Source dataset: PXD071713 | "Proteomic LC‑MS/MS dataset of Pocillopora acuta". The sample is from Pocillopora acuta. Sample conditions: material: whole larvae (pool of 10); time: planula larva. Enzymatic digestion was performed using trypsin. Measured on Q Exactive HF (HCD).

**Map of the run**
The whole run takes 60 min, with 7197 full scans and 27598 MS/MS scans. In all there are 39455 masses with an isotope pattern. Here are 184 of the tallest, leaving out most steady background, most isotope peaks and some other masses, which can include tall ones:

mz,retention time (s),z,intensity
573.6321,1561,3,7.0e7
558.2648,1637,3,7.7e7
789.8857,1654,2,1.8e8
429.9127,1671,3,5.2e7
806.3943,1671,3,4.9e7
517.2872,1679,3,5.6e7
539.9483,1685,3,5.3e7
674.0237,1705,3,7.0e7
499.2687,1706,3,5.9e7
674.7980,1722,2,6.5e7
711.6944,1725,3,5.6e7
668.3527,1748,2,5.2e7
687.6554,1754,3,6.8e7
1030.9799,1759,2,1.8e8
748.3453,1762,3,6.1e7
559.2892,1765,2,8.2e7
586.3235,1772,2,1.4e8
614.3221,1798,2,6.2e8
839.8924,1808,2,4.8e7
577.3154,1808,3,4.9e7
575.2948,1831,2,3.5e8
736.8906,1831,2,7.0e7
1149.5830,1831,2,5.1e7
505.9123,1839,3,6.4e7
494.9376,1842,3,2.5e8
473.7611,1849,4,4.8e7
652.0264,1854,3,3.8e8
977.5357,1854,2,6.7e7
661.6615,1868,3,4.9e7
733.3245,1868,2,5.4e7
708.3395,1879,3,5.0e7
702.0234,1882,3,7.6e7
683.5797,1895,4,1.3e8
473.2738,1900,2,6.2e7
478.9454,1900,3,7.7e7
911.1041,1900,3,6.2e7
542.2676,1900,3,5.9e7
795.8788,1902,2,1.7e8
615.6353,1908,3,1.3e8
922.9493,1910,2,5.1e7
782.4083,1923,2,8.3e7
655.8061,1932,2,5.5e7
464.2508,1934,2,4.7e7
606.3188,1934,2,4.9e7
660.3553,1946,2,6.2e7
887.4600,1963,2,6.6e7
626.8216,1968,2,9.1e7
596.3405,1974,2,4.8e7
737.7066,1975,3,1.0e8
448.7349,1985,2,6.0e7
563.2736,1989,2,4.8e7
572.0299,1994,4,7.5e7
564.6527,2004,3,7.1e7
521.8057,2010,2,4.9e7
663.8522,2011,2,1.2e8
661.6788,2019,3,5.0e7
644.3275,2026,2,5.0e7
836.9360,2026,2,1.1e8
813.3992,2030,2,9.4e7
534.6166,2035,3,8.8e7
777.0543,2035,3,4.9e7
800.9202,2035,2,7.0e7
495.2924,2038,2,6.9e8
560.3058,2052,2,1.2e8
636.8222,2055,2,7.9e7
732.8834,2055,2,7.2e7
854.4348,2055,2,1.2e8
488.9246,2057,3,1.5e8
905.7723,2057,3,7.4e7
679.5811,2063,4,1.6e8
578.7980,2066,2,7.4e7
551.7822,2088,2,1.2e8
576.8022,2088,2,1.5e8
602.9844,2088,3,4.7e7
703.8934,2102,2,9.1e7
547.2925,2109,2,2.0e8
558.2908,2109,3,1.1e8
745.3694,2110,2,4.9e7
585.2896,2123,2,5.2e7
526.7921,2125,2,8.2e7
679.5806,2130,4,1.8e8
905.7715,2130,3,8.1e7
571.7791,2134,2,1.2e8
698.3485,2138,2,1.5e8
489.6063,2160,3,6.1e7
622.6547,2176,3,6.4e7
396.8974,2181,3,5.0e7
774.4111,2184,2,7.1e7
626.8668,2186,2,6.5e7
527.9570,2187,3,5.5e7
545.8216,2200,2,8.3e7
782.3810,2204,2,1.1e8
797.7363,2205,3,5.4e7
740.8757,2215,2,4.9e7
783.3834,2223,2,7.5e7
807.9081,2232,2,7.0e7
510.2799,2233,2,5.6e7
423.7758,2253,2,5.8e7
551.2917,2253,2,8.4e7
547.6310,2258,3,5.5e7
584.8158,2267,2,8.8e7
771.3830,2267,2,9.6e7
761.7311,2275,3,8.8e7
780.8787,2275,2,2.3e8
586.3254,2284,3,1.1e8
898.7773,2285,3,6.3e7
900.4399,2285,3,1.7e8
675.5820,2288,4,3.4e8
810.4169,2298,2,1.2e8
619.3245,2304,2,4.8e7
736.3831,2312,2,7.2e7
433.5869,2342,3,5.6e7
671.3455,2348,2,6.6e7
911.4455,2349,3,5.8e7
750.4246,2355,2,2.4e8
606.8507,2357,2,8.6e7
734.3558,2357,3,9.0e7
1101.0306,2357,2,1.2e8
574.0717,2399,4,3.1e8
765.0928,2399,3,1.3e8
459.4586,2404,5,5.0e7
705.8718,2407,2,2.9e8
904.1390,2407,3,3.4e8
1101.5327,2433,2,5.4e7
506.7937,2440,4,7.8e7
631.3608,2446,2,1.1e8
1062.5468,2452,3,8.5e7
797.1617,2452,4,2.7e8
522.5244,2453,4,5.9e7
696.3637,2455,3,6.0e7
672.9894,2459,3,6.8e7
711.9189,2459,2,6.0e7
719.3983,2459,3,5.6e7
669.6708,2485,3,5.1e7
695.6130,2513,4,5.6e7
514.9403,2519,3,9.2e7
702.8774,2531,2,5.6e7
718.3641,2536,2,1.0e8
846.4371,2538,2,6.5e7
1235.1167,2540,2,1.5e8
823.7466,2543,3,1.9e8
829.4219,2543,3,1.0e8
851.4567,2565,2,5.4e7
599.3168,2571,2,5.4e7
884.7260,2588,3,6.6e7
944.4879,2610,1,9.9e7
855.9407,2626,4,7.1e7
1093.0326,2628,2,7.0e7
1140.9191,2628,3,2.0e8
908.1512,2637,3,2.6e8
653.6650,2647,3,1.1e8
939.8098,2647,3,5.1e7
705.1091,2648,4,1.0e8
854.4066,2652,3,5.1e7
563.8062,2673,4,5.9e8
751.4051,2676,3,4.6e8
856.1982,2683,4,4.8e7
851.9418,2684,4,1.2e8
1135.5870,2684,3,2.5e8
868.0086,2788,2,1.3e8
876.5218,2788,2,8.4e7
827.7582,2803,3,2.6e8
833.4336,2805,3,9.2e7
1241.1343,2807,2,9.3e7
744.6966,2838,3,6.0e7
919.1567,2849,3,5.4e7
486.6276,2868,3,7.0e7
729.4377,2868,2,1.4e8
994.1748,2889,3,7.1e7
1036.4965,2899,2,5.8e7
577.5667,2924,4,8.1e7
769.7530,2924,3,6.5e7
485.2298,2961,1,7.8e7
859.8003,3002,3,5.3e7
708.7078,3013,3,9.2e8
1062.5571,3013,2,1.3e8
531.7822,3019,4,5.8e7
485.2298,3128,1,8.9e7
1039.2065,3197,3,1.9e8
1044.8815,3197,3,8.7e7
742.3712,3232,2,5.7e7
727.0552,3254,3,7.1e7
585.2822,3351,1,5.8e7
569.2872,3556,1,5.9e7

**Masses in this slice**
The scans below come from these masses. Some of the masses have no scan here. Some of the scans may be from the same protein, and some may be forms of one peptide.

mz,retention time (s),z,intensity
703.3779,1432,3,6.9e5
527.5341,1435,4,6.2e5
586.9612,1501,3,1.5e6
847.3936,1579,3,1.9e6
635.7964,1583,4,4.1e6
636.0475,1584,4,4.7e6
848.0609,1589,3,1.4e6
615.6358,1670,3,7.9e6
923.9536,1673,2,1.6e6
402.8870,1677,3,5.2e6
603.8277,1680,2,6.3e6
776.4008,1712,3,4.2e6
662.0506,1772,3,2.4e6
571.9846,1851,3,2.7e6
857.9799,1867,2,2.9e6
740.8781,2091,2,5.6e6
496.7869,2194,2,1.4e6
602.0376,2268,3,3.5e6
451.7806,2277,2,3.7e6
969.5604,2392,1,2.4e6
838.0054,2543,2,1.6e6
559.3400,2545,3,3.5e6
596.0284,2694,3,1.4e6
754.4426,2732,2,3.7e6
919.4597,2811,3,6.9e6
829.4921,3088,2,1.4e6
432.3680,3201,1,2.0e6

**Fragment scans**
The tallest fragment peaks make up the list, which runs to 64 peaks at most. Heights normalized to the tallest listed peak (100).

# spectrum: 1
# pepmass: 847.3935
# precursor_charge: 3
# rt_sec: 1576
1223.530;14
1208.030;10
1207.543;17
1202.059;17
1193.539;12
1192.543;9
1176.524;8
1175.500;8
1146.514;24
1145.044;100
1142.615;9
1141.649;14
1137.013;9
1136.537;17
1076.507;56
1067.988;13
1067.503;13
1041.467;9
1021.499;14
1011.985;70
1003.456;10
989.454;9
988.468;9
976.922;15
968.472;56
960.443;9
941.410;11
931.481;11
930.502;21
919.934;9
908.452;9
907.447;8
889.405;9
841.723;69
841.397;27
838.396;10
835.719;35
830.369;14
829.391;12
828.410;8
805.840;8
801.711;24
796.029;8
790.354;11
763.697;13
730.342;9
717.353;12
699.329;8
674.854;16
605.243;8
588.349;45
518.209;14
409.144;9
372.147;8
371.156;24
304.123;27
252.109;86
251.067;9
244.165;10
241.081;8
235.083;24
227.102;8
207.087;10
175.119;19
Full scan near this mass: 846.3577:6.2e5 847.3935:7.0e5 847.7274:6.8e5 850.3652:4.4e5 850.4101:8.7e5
Assigned peaks: y1 175.119, b2-NH3 235.083, b2 252.109, b3-H2O 371.156, b4 518.209, y5 588.349, b5 605.243, y11^2 674.854, y20^3 763.697, y21^3 801.711, b14^2 805.840, precursor-H2O^3 841.397, precursor-NH3^3 841.723, y8 930.502, y17^2 968.472, b17^2 976.922, y18^2 1011.985, y19-H2O^2 1067.503, y19-NH3^2 1067.988, y19^2 1076.507, y20^2 1145.044, y21-NH3^2 1193.539, y21^2 1202.059
What it could be:
1. HNHESPGFNGDRFDNLDLATQR, probability 0.90
From: Uncharacterized protein (pdam_00014282, A0A3M6V481, Pocillopora damicornis)

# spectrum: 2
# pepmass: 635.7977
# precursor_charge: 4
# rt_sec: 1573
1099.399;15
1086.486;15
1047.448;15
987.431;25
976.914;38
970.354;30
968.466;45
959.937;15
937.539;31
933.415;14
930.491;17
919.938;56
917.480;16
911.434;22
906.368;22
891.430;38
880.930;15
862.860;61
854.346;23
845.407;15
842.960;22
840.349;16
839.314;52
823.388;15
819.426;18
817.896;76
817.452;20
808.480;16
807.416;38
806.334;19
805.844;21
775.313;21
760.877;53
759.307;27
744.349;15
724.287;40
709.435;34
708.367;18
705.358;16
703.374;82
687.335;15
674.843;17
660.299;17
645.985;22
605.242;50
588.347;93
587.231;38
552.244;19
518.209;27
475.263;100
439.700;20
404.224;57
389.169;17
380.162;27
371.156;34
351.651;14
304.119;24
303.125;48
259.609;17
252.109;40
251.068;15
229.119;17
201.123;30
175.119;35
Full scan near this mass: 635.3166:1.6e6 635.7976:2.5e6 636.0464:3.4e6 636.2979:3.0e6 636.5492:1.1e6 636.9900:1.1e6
The same neutral mass as scan 1, at another charge and at about the same time. The peaks in common include scan 1's b5, b14^2, b17^2, y1, y5, y8, y11^2 and y17^2.
Assigned peaks: y1 175.119, internal-LD-CO 201.123, internal-LD 229.119, b2 252.109, b4^2 259.609, b5^2 303.125, b6^2 351.651, b3-H2O 371.156, b7^2 380.162, b3 389.169, y3 404.224, y4 475.263, b4 518.209, b5-H2O 587.231, y5 588.347, b5 605.242, y17^3 645.985, y11^2 674.843, y6 703.374, b7 759.307, y13^2 760.877, b14^2 805.844, y14^2 817.896, b15-NH3^2 854.346, b15^2 862.860, y15^2 891.430, y16-NH3^2 911.434, y16^2 919.938, y8 930.491, y17^2 968.466, b17^2 976.914
What it could be:
1. HNHESPGFNGDRFDNLDLATQR, probability 0.99
From: Uncharacterized protein (pdam_00014282, A0A3M6V481, Pocillopora damicornis)

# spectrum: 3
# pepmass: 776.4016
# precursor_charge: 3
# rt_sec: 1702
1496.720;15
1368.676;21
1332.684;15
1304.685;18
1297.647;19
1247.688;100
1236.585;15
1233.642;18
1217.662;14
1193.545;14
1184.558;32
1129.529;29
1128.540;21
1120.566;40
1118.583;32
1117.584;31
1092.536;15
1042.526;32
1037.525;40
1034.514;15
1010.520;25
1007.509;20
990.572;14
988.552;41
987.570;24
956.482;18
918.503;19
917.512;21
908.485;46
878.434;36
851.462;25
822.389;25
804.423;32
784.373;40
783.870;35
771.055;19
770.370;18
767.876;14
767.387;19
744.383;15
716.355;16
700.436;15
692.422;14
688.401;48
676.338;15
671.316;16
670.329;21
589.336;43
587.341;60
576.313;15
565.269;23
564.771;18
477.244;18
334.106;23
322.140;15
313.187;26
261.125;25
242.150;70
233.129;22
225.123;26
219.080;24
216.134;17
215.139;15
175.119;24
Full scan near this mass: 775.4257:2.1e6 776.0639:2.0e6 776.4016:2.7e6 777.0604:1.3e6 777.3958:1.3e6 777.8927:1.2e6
Assigned peaks: y1 175.119, b2-NH3 225.123, b2 242.150, b3 313.187, internal-M[+15.9949]EG 334.106, y5 589.336, y12-NH3^2 676.338, y6 688.401, y7 851.462, y8 908.485, y17^2 956.482, b10-H2O 1010.520, y9 1037.525, y19^2 1042.526, y10-CH4SO 1120.566, y10 1184.558, y11-CH4SO 1233.642, y11 1297.647, y12-CH4SO 1304.685, y12 1368.676
What it could be:
1. LQATTADKQAIM[+15.9949]EGYVAEITR via the M+2 peak, probability 0.99
From: Uncharacterized protein (pdam_00014282, A0A3M6V481, Pocillopora damicornis)

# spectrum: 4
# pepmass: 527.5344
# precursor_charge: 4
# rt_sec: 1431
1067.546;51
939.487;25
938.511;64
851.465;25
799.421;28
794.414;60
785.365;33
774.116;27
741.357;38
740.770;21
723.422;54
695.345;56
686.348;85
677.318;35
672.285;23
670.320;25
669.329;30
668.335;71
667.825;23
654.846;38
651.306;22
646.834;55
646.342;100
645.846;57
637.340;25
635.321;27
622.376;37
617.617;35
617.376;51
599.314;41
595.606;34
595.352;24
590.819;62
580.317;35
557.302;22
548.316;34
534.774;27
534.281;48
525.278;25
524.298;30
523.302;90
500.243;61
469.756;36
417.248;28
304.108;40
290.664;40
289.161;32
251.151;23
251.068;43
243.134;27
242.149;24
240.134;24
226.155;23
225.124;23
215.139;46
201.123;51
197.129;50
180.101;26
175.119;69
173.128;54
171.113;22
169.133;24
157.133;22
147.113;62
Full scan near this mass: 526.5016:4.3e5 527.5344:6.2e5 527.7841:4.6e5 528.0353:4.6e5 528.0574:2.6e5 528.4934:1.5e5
Assigned peaks: y1 147.113, internal-SI-CO 173.128, internal-SI 201.123, internal-LE-CO 215.139, internal-LE-H2O 225.124, b2-NH3 240.134, internal-IQ 242.149, internal-LE 243.134, y8^2 469.756, b4 500.243, y4 523.302, y9-H2O^2 525.278, y9^2 534.281, y10^2 590.819, b5 599.314, y5 622.376, y11-H2O^2 645.846, y11-NH3^2 646.342, y11^2 654.846, b6-H2O 668.335, b6-NH3 669.329, b6 686.348, y6 723.422, b7 799.421, y7 851.465, y8 938.511, y9 1067.546
What it could be:
1. KQNEVSIQLESQTVGYRK, probability 0.99
From: Uncharacterized protein (pdam_00014282, A0A3M6V481, Pocillopora damicornis)

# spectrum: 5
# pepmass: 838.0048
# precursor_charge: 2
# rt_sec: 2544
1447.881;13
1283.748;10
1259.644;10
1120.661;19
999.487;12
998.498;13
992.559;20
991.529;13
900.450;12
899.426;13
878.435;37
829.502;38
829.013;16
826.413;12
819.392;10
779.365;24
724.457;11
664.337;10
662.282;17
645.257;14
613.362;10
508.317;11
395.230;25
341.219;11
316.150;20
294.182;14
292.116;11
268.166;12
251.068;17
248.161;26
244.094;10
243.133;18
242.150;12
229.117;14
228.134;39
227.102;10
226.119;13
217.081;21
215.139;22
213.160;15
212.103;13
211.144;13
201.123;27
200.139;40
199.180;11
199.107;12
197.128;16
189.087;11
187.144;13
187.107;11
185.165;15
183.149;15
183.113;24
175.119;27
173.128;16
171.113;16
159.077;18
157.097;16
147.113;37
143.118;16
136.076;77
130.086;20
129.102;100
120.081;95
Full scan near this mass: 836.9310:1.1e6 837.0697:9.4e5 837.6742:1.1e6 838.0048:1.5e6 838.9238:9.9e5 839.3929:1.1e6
Assigned peaks: imm. F 120.081, y1-H2O 129.102, y1-NH3 130.086, y1 147.113, a2 200.139, b2 228.134, y2 248.161, b3 341.219, y3 395.230, y4 508.317, precursor-H2O^2 829.013, precursor-NH3^2 829.502, y8 992.559, y9 1120.661, y12 1447.881
What it could be:
1. QVLTLKEELLLFTK, probability 0.99
From: Uncharacterized protein (pdam_00014282, A0A3M6V481, Pocillopora damicornis)

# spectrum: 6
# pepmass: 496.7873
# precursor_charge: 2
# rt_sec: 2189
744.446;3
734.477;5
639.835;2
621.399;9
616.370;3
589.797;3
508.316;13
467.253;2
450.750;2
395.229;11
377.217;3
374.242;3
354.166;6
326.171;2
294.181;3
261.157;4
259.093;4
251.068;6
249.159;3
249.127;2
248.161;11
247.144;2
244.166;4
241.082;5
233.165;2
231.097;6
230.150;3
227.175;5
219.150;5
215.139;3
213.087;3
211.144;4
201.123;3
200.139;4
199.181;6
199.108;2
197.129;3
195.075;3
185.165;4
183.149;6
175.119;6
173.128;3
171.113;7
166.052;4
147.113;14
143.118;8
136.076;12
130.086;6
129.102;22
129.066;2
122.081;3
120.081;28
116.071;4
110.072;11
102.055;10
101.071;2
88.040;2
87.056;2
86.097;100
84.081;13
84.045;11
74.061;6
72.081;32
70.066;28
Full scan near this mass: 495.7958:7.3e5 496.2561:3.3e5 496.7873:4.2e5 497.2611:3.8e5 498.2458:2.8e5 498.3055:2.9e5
Relative to scan 5, this peptide measures about 682.44 Da lighter. The peaks in common include scan 5's y1, y2, y3 and y4.
Assigned peaks: imm. T 74.061, imm. E-H2O 84.045, imm. K-NH3 84.081, imm. L/I 86.097, a1 102.055, imm. F 120.081, y1-H2O 129.102, y1-NH3 130.086, y1 147.113, internal-LL-CO 199.181, internal-LL 227.175, y2-H2O 230.150, a2 231.097, b2-H2O 241.082, y2 248.161, b2 259.093, b3-H2O 354.166, internal-LLF 374.242, y3-H2O 377.217, y3 395.229, b4-H2O 467.253, y4 508.316, y5 621.399, y6 734.477
What it could be:
1. EELLLFTK, probability 0.99
From: Uncharacterized protein (pdam_00014282, A0A3M6V481, Pocillopora damicornis)

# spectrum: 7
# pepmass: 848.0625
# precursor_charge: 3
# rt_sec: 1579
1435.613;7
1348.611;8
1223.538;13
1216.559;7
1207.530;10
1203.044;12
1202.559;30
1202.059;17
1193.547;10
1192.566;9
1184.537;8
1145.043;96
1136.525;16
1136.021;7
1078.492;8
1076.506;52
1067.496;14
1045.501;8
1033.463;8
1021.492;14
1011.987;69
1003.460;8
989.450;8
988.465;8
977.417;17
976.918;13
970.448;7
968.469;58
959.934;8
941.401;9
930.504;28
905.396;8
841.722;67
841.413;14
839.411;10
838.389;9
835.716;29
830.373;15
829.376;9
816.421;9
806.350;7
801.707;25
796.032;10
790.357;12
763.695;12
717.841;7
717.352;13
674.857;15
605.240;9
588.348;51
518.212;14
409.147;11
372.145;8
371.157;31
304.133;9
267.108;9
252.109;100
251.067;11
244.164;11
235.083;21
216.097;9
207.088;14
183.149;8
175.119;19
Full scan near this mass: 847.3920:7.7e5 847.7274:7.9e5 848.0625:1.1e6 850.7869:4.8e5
Assigned peaks: y1 175.119, b2-NH3 235.083, b2 252.109, internal-HE 267.108, b3-H2O 371.157, b3-NH3 372.145, b4 518.212, y5 588.348, b5 605.240, y11^2 674.857, y20^3 763.695, y21^3 801.707, precursor-NH3^3 841.722, y8 930.504, y17^2 968.469, b17^2 976.918, b17^2+i 977.417, y18^2 1011.987, b18^2 1033.463, y19-H2O^2 1067.496, y19^2 1076.506, y20-H2O^2 1136.021, y20-NH3^2 1136.525, y20^2 1145.043, y21-NH3^2 1193.547, y21^2 1202.059, y21^2+i 1202.559
What it could be:
1. HNHESPGFNGDRFDNLDLATQR via the M+2 peak, probability 0.90
From: Uncharacterized protein (pdam_00014282, A0A3M6V481, Pocillopora damicornis)

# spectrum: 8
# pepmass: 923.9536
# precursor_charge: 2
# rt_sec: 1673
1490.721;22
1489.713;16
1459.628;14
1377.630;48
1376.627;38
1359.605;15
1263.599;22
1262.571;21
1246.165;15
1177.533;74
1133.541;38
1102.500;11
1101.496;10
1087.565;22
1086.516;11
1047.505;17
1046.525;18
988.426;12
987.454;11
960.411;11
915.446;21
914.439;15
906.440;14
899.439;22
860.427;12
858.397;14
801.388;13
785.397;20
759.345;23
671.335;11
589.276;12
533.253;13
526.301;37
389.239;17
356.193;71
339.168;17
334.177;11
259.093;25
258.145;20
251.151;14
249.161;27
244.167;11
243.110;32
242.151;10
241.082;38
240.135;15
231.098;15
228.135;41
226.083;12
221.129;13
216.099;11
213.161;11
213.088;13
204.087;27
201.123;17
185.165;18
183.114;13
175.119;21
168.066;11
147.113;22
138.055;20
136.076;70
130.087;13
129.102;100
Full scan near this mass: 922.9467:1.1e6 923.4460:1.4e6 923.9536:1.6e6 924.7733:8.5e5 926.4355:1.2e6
Assigned peaks: y1-H2O 129.102, y1-NH3 130.087, y1 147.113, b2 228.135, y2-H2O 258.145, b3-NH3 339.168, b3 356.193, y3 389.239, y4 526.301, y6 785.397, y7 899.439, precursor-NH3^2 914.439, y9 1133.541, y11-NH3 1359.605, y11 1376.627, y11+i 1377.630, y12 1489.713, y12+i 1490.721
What it could be:
1. INQLNESFNC[+57.0215]VHLEK via the M+2 peak, probability 0.99
From: Uncharacterized protein (pdam_00014282, A0A3M6V481, Pocillopora damicornis)

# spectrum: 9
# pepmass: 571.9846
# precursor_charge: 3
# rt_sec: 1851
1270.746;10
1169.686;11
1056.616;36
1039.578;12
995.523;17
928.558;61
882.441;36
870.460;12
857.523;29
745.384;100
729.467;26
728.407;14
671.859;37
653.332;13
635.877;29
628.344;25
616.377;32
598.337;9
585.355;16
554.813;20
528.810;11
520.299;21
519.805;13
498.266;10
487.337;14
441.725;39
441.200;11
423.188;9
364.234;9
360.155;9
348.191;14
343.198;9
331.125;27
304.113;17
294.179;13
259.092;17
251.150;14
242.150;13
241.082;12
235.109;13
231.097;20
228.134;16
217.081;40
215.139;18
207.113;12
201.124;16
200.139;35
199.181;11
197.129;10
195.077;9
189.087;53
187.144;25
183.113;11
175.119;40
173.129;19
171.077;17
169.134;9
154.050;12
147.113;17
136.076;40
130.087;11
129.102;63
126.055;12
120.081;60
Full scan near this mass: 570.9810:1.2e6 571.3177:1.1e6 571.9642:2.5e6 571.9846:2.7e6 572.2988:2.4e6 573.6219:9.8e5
Assigned peaks: y1 175.119, a2 189.087, y3-NH3^2 200.139, b2 217.081, b3 331.125, internal-TLQ 343.198, y4 487.337, y9-H2O^2 519.805, y9-NH3^2 520.299, y9^2 528.810, y10^2 585.355, y5 616.377, y11^2 635.877, y6 729.467, y7 857.523, y8 928.558, y9-NH3 1039.578, y9 1056.616, y10 1169.686, y11 1270.746
What it could be:
1. SENITLQAQIEALKR, probability 0.90
From: Uncharacterized protein (pdam_00014282, A0A3M6V481, Pocillopora damicornis)

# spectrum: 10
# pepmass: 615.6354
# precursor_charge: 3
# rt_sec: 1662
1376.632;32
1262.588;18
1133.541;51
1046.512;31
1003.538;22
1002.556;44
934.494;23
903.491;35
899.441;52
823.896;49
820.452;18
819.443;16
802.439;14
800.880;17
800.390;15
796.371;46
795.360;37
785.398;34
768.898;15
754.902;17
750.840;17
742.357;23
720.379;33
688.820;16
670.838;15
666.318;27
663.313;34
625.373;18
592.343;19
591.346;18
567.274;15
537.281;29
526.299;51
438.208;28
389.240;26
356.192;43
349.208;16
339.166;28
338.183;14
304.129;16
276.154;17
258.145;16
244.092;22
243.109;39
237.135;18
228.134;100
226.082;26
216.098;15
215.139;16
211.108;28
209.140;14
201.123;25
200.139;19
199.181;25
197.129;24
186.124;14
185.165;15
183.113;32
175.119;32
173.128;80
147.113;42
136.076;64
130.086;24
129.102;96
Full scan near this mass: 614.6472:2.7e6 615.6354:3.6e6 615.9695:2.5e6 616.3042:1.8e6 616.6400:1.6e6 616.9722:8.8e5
Assigned peaks: y1-H2O 129.102, y1-NH3 130.086, y1 147.113, a2 200.139, b2-NH3 211.108, b2 228.134, y2-H2O 258.145, y2 276.154, b3-H2O 338.183, b3-NH3 339.166, b3 356.192, y3 389.240, y4 526.299, y9^2 567.274, y5 625.373, y11^2 688.820, y6 785.398, y13-H2O^2 800.390, y13-NH3^2 800.880, y7 899.441, y8 1046.512, y9 1133.541, y10 1262.588, y11 1376.632
What it could be:
1. INQLNESFNC[+57.0215]VHLEK, probability 0.99
From: Uncharacterized protein (pdam_00014282, A0A3M6V481, Pocillopora damicornis)
Likely interfering peptide: HTQAVEELNVELETTK (3+), giving y3 349.208, b4 438.208, b5 537.281, b6 666.318, y6 720.379, b7 795.360, y7 819.443

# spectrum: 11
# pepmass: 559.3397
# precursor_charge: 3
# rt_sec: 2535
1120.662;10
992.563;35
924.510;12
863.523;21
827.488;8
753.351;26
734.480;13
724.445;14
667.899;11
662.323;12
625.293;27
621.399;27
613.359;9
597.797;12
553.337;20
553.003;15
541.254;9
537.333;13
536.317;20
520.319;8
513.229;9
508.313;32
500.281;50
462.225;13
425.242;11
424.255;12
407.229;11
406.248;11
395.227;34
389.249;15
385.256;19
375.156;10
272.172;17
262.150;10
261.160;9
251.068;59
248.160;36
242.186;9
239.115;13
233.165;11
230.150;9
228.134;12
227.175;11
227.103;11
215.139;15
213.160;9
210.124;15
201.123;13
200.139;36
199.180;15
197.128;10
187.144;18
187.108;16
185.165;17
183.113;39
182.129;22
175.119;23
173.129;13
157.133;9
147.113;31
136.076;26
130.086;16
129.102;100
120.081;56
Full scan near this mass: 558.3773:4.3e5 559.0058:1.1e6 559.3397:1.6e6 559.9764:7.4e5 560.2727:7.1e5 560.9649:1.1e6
Assigned peaks: imm. F 120.081, y1-H2O 129.102, y1-NH3 130.086, y1 147.113, a2 200.139, b2-H2O 210.124, b2 228.134, y2-H2O 230.150, y2 248.160, y3 395.227, b4-H2O 424.255, b4-NH3 425.242, y4 508.313, precursor-H2O^3 553.003, precursor-H2O^3+i 553.337, y5 621.399, y11^2 667.899, y12^2 724.445, y6 734.480, y7 863.523, b8-NH3 924.510, y8 992.563, y9 1120.662
What it could be:
1. QVLTLKEELLLFTK via the M+1 peak, probability 0.99
From: Uncharacterized protein (pdam_00014282, A0A3M6V481, Pocillopora damicornis)

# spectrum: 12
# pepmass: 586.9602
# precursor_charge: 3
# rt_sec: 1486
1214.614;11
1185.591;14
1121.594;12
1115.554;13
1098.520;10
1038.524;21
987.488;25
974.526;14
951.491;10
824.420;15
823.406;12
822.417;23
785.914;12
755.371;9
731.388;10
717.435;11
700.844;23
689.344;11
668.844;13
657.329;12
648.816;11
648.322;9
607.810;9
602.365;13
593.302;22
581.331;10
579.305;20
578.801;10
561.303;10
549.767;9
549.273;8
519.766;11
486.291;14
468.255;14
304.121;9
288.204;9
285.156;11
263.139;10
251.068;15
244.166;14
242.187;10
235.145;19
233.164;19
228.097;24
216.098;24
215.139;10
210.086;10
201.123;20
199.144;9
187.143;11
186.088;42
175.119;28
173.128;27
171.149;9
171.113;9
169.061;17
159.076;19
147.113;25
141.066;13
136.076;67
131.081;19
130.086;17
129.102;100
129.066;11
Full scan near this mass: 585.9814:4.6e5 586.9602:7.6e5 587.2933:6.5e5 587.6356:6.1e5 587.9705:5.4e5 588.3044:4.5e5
Assigned peaks: a2 131.081, b2-H2O 141.066, b2 159.076, y1 175.119, b3-H2O 228.097, y9^2 519.766, y10-CH4SO^2 561.303, y10^2 593.302, y11-H2O^2 648.322, y11-NH3^2 648.816, y11^2 657.329, y12-CH4SO^2 668.844, y12^2 700.844, y8 951.491, y9-CH4SO 974.526, y9 1038.524, y10-CH4SO 1121.594, y10 1185.591
What it could be:
1. GTSLSQFSSM[+15.9949]ETALKR, probability 0.99
From: Uncharacterized protein (pdam_00014282, A0A3M6V481, Pocillopora damicornis)

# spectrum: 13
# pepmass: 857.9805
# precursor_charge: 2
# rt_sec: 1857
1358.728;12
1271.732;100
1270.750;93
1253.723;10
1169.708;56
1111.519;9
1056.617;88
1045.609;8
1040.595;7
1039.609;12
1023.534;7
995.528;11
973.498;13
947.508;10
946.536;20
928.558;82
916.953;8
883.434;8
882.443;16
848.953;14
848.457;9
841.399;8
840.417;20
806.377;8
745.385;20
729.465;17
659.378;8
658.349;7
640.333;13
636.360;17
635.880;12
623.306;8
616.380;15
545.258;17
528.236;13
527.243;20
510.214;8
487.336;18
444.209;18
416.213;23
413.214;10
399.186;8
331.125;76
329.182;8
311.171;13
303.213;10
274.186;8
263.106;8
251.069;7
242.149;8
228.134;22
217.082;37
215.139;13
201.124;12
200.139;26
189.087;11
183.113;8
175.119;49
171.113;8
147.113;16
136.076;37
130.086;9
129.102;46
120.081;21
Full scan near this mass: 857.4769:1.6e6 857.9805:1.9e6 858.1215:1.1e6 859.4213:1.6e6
Assigned peaks: y1 175.119, a2 189.087, internal-NI-CO 200.139, internal-IT 215.139, b2 217.082, internal-NI 228.134, internal-LQ 242.149, y2 303.213, internal-NIT-H2O 311.171, internal-NIT 329.182, b3 331.125, a4 416.213, b4 444.209, y4 487.336, b5-H2O 527.243, b5-NH3 528.236, b5 545.258, y5 616.380, y11^2 635.880, b6-H2O 640.333, b6 658.349, y6 729.465, b8-NH3 840.417, y8 928.558, y9 1056.617, y10 1169.708, y11-NH3 1253.723, y11 1270.750
What it could be:
1. SENITLQAQIEALKR via the M+1 peak, probability 0.99
From: Uncharacterized protein (pdam_00014282, A0A3M6V481, Pocillopora damicornis)

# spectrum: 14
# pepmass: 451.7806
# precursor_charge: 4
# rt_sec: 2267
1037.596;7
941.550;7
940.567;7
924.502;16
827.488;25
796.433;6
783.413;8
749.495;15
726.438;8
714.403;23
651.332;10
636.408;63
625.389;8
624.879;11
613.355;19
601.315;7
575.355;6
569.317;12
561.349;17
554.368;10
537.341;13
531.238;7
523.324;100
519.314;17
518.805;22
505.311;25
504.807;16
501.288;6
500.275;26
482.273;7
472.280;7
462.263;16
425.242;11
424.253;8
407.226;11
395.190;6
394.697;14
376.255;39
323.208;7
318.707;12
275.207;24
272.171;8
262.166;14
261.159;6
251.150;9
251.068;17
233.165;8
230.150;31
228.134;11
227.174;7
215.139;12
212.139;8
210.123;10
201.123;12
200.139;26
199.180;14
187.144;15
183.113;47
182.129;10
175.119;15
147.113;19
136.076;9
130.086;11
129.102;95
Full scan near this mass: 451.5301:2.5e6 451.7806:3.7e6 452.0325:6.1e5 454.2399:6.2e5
Assigned peaks: y1-H2O 129.102, y1-NH3 130.086, y1 147.113, internal-LT-CO 187.144, internal-LL-CO 199.180, a2 200.139, b2-H2O 210.123, internal-TK-H2O 212.139, internal-LT 215.139, internal-LL 227.174, b2 228.134, internal-TK 230.150, internal-LF-CO 233.165, internal-LF 261.159, y4^2 262.166, y2 275.207, y5^2 318.707, b3-H2O 323.208, y3 376.255, b4-H2O 424.253, b4-NH3 425.242, b8-H2O^2 462.263, internal-TLKE 472.280, internal-LKEE 500.275, y4-H2O 505.311, b9-H2O^2 518.805, y4 523.324, b5-H2O 537.341, y10^2 624.879, y5 636.408, y6 749.495, b8-NH3 924.502
What it could be:
1. QVLTLKEELLLFTKK via the M+1 peak, probability 0.99
From: Uncharacterized protein (pdam_00014282, A0A3M6V481, Pocillopora damicornis)

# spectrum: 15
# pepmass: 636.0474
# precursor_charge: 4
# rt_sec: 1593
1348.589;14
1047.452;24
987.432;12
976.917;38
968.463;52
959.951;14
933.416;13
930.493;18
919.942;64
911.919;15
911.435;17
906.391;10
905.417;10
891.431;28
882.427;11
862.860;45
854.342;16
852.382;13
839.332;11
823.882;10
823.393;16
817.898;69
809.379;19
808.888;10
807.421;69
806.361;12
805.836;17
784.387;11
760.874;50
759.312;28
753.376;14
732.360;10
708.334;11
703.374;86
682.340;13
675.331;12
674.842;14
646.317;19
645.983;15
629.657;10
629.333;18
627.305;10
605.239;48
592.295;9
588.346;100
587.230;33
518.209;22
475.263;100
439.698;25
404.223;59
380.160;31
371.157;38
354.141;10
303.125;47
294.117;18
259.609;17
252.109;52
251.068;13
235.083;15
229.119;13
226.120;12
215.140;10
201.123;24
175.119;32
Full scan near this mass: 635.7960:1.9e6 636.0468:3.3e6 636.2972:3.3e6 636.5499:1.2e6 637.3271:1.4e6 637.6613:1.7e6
Assigned peaks: y1 175.119, internal-LD-CO 201.123, internal-LD 229.119, b2-NH3 235.083, b2 252.109, b4^2 259.609, b5-H2O^2 294.117, b5^2 303.125, internal-HES 354.141, b3-H2O 371.157, b7^2 380.160, y3 404.223, y4 475.263, b4 518.209, b5-H2O 587.230, y5 588.346, b5 605.239, y17^3 645.983, y17^3+i 646.317, y11^2 674.842, y6 703.374, y12^2 732.360, b7 759.312, y13^2 760.874, b14^2 805.836, y14-H2O^2 808.888, y14-NH3^2 809.379, y14^2 817.898, b15-NH3^2 854.342, b15^2 862.860, y15-H2O^2 882.427, y15^2 891.431, b8 906.391, y16-NH3^2 911.435, y16^2 919.942, y8 930.493, y17-NH3^2 959.951, y17^2 968.463, b17^2 976.917, b12 1348.589
What it could be:
1. HNHESPGFNGDRFDNLDLATQR via the M+1 peak, probability 0.99
From: Uncharacterized protein (pdam_00014282, A0A3M6V481, Pocillopora damicornis)

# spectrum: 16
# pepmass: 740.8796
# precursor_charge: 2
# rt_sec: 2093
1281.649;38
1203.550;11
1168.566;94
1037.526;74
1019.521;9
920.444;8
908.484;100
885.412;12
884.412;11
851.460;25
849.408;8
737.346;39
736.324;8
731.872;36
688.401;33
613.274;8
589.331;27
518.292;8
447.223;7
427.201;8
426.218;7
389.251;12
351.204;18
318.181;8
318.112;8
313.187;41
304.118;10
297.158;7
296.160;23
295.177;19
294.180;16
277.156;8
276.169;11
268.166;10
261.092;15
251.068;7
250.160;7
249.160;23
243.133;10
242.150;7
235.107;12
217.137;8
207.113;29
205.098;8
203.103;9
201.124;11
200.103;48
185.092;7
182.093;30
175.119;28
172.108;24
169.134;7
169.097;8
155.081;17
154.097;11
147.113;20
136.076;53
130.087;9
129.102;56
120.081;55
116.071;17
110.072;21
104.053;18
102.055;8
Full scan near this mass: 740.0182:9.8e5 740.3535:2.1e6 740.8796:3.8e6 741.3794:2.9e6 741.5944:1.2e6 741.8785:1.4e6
Assigned peaks: imm. E 102.055, imm. M 104.053, imm. Y 136.076, a2 172.108, y1 175.119, b2-H2O 182.093, b2 200.103, internal-EI 243.133, internal-ME 261.092, y2 276.169, b3-H2O 295.177, b3-NH3 296.160, b3 313.187, internal-MEG 318.112, y3 389.251, b4-H2O 426.218, b4-NH3 427.201, y4 518.292, y5 589.331, y6 688.401, precursor-H2O^2 731.872, y7 851.460, y8 908.484, y9-H2O 1019.521, y9 1037.526, y10 1168.566, y11 1281.649
What it could be:
1. QAIMEGYVAEITR, probability 0.99
From: Uncharacterized protein (pdam_00014282, A0A3M6V481, Pocillopora damicornis)

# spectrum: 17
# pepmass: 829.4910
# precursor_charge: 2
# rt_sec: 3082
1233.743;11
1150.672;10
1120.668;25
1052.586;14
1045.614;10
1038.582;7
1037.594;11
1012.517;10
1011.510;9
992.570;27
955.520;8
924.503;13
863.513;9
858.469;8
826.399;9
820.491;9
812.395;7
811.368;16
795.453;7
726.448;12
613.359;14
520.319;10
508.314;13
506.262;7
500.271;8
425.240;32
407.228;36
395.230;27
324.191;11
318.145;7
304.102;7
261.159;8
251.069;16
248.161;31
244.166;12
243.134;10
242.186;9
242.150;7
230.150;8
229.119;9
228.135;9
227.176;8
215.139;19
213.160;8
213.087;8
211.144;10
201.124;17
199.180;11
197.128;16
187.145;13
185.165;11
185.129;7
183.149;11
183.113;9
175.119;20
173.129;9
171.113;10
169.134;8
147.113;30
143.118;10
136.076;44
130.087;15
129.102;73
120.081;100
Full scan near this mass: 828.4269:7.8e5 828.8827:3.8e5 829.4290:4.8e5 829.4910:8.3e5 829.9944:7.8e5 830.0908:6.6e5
Relative to scan 5, this peptide measures about 17.03 Da lighter. The peaks in common include scan 5's y1, y2, y3, y4, y8 and y9. Moved by the same mass: that scan's b3 to 324.191.
Assigned peaks: imm. F 120.081, y1-H2O 129.102, y1-NH3 130.087, y1 147.113, a2 183.113, internal-VL-CO 185.165, internal-LT-CO 187.145, internal-LT-H2O 197.128, internal-LL-CO 199.180, internal-VL 213.160, internal-LT 215.139, internal-LL 227.176, y2-H2O 230.150, internal-LK 242.186, internal-EL 243.134, y2 248.161, internal-LF 261.159, b3 324.191, y3 395.230, b4-H2O 407.228, b4 425.240, internal-LKEE 500.271, y4 508.314, b5-H2O 520.319, b7 795.453, precursor-H2O^2 820.491, y7 863.513, b8 924.503, y8 992.570, b9 1037.594, y9 1120.668, b10 1150.672, y10 1233.743
What it could be:
1. [-17.0265]-QVLTLKEELLLFTK, probability 0.99
From: Uncharacterized protein (pdam_00014282, A0A3M6V481, Pocillopora damicornis)

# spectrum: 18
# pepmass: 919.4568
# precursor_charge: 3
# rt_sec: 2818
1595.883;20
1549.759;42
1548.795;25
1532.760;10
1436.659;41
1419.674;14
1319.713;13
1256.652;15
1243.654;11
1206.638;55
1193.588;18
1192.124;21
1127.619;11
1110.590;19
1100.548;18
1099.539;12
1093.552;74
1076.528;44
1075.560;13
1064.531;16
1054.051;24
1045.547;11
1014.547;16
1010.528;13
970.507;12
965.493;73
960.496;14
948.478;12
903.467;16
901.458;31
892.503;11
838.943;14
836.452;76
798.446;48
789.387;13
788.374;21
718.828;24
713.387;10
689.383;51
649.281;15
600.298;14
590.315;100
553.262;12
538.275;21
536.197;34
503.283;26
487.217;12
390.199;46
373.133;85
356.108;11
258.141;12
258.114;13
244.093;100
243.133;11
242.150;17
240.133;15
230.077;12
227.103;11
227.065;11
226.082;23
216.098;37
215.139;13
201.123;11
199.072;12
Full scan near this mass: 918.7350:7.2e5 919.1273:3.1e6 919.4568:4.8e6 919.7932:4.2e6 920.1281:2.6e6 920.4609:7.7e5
Assigned peaks: internal-LS 201.123, internal-TL 215.139, a2 216.098, b2-H2O 226.082, b2-NH3 227.065, internal-ND 230.077, internal-IQ 242.150, internal-LE 243.133, b2 244.093, b3-NH3 356.108, b3 373.133, y3 390.199, internal-EKND 487.217, y4 503.283, b4 536.197, y9-H2O^2 538.275, y5 590.315, b5 649.281, y6 689.383, b12^2 718.828, y7 836.452, y14^2 838.943, y15^2 903.467, y8 965.493, y17^2 1010.528, y18^2 1054.051, y9-NH3 1076.528, y9 1093.552, y19^2 1110.590, y20^2 1192.124, y10 1206.638, y21^2 1256.652, y11 1319.713, b12 1436.659, y13 1548.795
What it could be:
1. NEEYLSTLEKNDIIQEFVSLNEK via the M+1 peak, probability 0.99
From: Uncharacterized protein (pdam_00014282, A0A3M6V481, Pocillopora damicornis)

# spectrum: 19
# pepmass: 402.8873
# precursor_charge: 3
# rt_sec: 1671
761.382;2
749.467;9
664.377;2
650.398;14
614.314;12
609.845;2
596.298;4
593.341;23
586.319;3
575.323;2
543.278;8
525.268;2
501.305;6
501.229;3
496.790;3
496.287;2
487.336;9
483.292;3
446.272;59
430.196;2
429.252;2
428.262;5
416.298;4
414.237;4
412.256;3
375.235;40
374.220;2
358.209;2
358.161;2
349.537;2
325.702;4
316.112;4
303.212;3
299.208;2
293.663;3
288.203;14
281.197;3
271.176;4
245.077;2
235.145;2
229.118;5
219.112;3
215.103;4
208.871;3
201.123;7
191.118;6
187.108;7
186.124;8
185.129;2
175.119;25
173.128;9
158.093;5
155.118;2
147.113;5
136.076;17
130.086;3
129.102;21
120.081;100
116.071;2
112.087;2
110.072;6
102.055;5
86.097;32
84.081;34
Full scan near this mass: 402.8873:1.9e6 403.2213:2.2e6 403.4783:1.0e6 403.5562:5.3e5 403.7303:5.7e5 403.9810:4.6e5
Assigned peaks: imm. K-NH3 84.081, imm. L/I 86.097, imm. E 102.055, imm. R-NH3 112.087, imm. F 120.081, y1-NH3 158.093, internal-SL-CO 173.128, y1 175.119, b2 186.124, internal-AF-CO 191.118, internal-SL 201.123, internal-AF 219.112, internal-ID 229.118, internal-DE 245.077, y2-NH3 271.176, b3-H2O 281.197, y2 288.203, b3 299.208, internal-DEA 316.112, internal-IDE 358.161, y3-NH3 358.209, y3 375.235, b4 414.237, y4-H2O 428.262, y4 446.272, b5-H2O 525.268, b5 543.278, a6 586.319, y5 593.341, b6-H2O 596.298, b6 614.314, y6 664.377, b7 761.382
What it could be:
1. GKIDEAFASLR, probability 0.99
From: Uncharacterized protein (pdam_00014282, A0A3M6V481, Pocillopora damicornis)

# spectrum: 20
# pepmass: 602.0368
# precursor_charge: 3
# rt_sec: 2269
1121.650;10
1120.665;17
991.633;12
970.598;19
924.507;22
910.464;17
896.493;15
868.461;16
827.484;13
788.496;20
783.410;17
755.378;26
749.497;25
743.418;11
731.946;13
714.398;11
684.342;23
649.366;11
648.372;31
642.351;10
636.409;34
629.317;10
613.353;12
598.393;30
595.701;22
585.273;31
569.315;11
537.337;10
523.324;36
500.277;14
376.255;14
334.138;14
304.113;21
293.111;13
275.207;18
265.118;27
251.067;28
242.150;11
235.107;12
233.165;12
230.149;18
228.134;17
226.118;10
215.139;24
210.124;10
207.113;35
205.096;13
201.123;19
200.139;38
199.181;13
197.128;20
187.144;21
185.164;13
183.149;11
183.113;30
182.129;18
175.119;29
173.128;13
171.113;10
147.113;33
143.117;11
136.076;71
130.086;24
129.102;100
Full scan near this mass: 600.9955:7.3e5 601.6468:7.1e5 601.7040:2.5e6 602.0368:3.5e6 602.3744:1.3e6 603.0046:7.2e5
Assigned peaks: y1-H2O 129.102, y1-NH3 130.086, y1 147.113, a2 200.139, b2-H2O 210.124, b2 228.134, y2 275.207, y3 376.255, y4 523.324, b5-H2O 537.337, precursor-H2O^3 595.701, y5 636.409, y12^2 731.946, y6 749.497, y13^2 788.496, b8-NH3 924.507, y8 991.633, y9 1120.665
What it could be:
1. QVLTLKEELLLFTKK via the M+1 peak, probability 0.99
From: Uncharacterized protein (pdam_00014282, A0A3M6V481, Pocillopora damicornis)

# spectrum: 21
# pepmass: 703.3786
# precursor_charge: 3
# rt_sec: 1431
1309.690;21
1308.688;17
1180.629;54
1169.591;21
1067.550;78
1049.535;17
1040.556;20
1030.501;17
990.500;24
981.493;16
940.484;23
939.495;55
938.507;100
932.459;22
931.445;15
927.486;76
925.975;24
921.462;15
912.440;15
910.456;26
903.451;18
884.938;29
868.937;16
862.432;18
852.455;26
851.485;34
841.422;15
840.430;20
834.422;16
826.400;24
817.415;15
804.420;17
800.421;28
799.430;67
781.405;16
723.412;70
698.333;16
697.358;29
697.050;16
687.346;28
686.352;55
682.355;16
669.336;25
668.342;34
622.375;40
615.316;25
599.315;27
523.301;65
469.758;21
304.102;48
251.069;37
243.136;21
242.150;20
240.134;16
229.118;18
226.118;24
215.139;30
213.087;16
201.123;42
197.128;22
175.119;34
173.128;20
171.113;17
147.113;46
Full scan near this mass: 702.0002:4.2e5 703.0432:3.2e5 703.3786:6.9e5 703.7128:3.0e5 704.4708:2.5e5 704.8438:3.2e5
Assigned peaks: y1 147.113, internal-SI-CO 173.128, internal-SI 201.123, internal-LE-CO 215.139, internal-EV 229.118, b2-NH3 240.134, internal-IQ 242.150, internal-LE 243.136, y8^2 469.758, y4 523.301, b5 599.315, y5 622.375, b6-H2O 668.342, b6 686.352, precursor-H2O^3 697.050, precursor-NH3^3 697.358, y6 723.412, b7-H2O 781.405, b7 799.430, y7 851.485, b8-NH3 910.456, y8-NH3 921.462, y16^2 925.975, b8 927.486, y8 938.507, y17-NH3^2 981.493, b9 1040.556, y9-H2O 1049.535, y9 1067.550, y10 1180.629, y11 1308.688, y11+i 1309.690
What it could be:
1. KQNEVSIQLESQTVGYRK via the M+1 peak, probability 0.99
From: Uncharacterized protein (pdam_00014282, A0A3M6V481, Pocillopora damicornis)

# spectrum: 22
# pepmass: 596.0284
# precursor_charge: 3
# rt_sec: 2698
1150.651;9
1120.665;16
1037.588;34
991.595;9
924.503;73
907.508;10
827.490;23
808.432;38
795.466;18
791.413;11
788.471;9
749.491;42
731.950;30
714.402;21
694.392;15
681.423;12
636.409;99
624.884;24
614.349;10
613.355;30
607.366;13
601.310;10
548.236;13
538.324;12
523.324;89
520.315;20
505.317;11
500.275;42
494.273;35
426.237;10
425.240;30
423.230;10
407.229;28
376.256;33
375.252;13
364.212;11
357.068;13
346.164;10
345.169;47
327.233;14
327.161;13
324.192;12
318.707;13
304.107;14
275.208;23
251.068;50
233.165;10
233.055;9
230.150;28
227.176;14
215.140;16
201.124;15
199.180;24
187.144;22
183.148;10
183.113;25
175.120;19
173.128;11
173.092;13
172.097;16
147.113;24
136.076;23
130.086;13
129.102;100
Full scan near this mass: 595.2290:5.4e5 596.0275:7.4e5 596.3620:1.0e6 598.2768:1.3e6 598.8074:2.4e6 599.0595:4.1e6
Compared with scan 17, this peptide measures about 128.10 Da heavier. The peaks in common include scan 17's b3, b4, b7, b8, b9 and y1. Moved by the same mass: scan 17's y2 to 376.256 (y3 here), y3 to 523.324 (y4 here), y4 to 636.409 (y5 here), y8 to 1120.665 (y9 here).
Assigned peaks: y1-H2O 129.102, y1-NH3 130.086, y1 147.113, a2 183.113, internal-LT-CO 187.144, internal-LL-CO 199.180, internal-LT 215.140, internal-LL 227.176, internal-TK 230.150, y2 275.208, y5^2 318.707, b3 324.192, y6^2 375.252, y3 376.256, b4-H2O 407.229, b4 425.240, internal-LKEE 500.275, y4-H2O 505.317, b5-H2O 520.315, y4 523.324, b5 538.324, y10^2 624.884, y5 636.409, y11^2 681.423, y12^2 731.950, y6 749.491, b7 795.466, b8 924.503, b9 1037.588, y9 1120.665
What it could be:
1. [-17.0265]-QVLTLKEELLLFTKK, probability 0.99
From: Uncharacterized protein (pdam_00014282, A0A3M6V481, Pocillopora damicornis)

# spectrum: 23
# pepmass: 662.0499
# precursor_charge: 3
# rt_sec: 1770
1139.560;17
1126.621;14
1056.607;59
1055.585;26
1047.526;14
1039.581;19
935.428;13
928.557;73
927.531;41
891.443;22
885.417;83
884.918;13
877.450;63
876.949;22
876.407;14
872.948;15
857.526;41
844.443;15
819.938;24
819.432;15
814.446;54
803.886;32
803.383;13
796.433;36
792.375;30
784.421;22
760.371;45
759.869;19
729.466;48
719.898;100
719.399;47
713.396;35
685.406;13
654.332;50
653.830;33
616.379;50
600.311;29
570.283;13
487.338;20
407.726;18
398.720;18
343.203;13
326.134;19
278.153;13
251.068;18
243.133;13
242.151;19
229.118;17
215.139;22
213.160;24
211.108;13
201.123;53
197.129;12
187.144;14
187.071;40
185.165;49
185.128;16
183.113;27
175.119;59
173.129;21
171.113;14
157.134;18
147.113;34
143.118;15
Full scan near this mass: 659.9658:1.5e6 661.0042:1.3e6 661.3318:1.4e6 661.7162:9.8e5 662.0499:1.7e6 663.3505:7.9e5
Assigned peaks: y1 175.119, b7-H2O^2 398.720, b7^2 407.726, y4 487.338, b5 600.311, y5 616.379, b6 713.396, y6 729.466, b14^2 784.421, b7-H2O 796.433, b7 814.446, y7 857.526, b8 927.531, y8 928.557, y9-NH3 1039.581, b9 1055.585, y9 1056.607, b10 1126.621
What it could be:
1. LRSENITLQAQIEALKR via the M+1 peak, probability 0.99
From: Uncharacterized protein (pdam_00014282, A0A3M6V481, Pocillopora damicornis)

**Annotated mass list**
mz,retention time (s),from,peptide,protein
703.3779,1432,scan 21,KQNEVSIQLESQTVGYRK via the M+1 peak,Uncharacterized protein (A0A3M6V481)
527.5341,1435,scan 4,KQNEVSIQLESQTVGYRK,Uncharacterized protein (A0A3M6V481)
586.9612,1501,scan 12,GTSLSQFSSM[+15.9949]ETALKR,Uncharacterized protein (A0A3M6V481)
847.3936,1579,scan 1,HNHESPGFNGDRFDNLDLATQR,Uncharacterized protein (A0A3M6V481)
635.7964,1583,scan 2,HNHESPGFNGDRFDNLDLATQR,Uncharacterized protein (A0A3M6V481)
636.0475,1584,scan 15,HNHESPGFNGDRFDNLDLATQR via the M+1 peak,Uncharacterized protein (A0A3M6V481)
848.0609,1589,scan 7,HNHESPGFNGDRFDNLDLATQR via the M+2 peak,Uncharacterized protein (A0A3M6V481)
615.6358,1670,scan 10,INQLNESFNC[+57.0215]VHLEK,Uncharacterized protein (A0A3M6V481)
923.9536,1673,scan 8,INQLNESFNC[+57.0215]VHLEK via the M+2 peak,Uncharacterized protein (A0A3M6V481)
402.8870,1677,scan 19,GKIDEAFASLR,Uncharacterized protein (A0A3M6V481)
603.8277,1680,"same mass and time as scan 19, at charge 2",GKIDEAFASLR,Uncharacterized protein (A0A3M6V481)
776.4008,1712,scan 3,LQATTADKQAIM[+15.9949]EGYVAEITR via the M+2 peak,Uncharacterized protein (A0A3M6V481)
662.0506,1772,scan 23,LRSENITLQAQIEALKR via the M+1 peak,Uncharacterized protein (A0A3M6V481)
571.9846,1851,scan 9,SENITLQAQIEALKR,Uncharacterized protein (A0A3M6V481)
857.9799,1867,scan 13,SENITLQAQIEALKR via the M+1 peak,Uncharacterized protein (A0A3M6V481)
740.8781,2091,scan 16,QAIMEGYVAEITR,Uncharacterized protein (A0A3M6V481)
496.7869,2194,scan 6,EELLLFTK,Uncharacterized protein (A0A3M6V481)
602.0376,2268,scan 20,QVLTLKEELLLFTKK via the M+1 peak,Uncharacterized protein (A0A3M6V481)
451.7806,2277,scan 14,QVLTLKEELLLFTKK via the M+1 peak,Uncharacterized protein (A0A3M6V481)
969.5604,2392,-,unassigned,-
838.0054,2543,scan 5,QVLTLKEELLLFTK,Uncharacterized protein (A0A3M6V481)
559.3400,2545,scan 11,QVLTLKEELLLFTK via the M+1 peak,Uncharacterized protein (A0A3M6V481)
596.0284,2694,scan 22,[-17.0265]-QVLTLKEELLLFTKK,Uncharacterized protein (A0A3M6V481)
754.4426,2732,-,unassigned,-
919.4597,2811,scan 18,NEEYLSTLEKNDIIQEFVSLNEK via the M+1 peak,Uncharacterized protein (A0A3M6V481)
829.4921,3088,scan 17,[-17.0265]-QVLTLKEELLLFTK,Uncharacterized protein (A0A3M6V481)
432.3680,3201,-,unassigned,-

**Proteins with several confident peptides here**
- Scans 1, 2, 3, 4, 5, 6, 7, 8, 9, 10, 11, 12, 13, 14, 15, 16, 17, 18, 19, 20, 21, 22 and 23: 13 peptides of Uncharacterized protein (pdam_00014282, A0A3M6V481, Pocillopora damicornis). These scans cover residues 32-102, 119-134, 180-194, 236-256, 299-316 and 410-426 of its 2086 residues.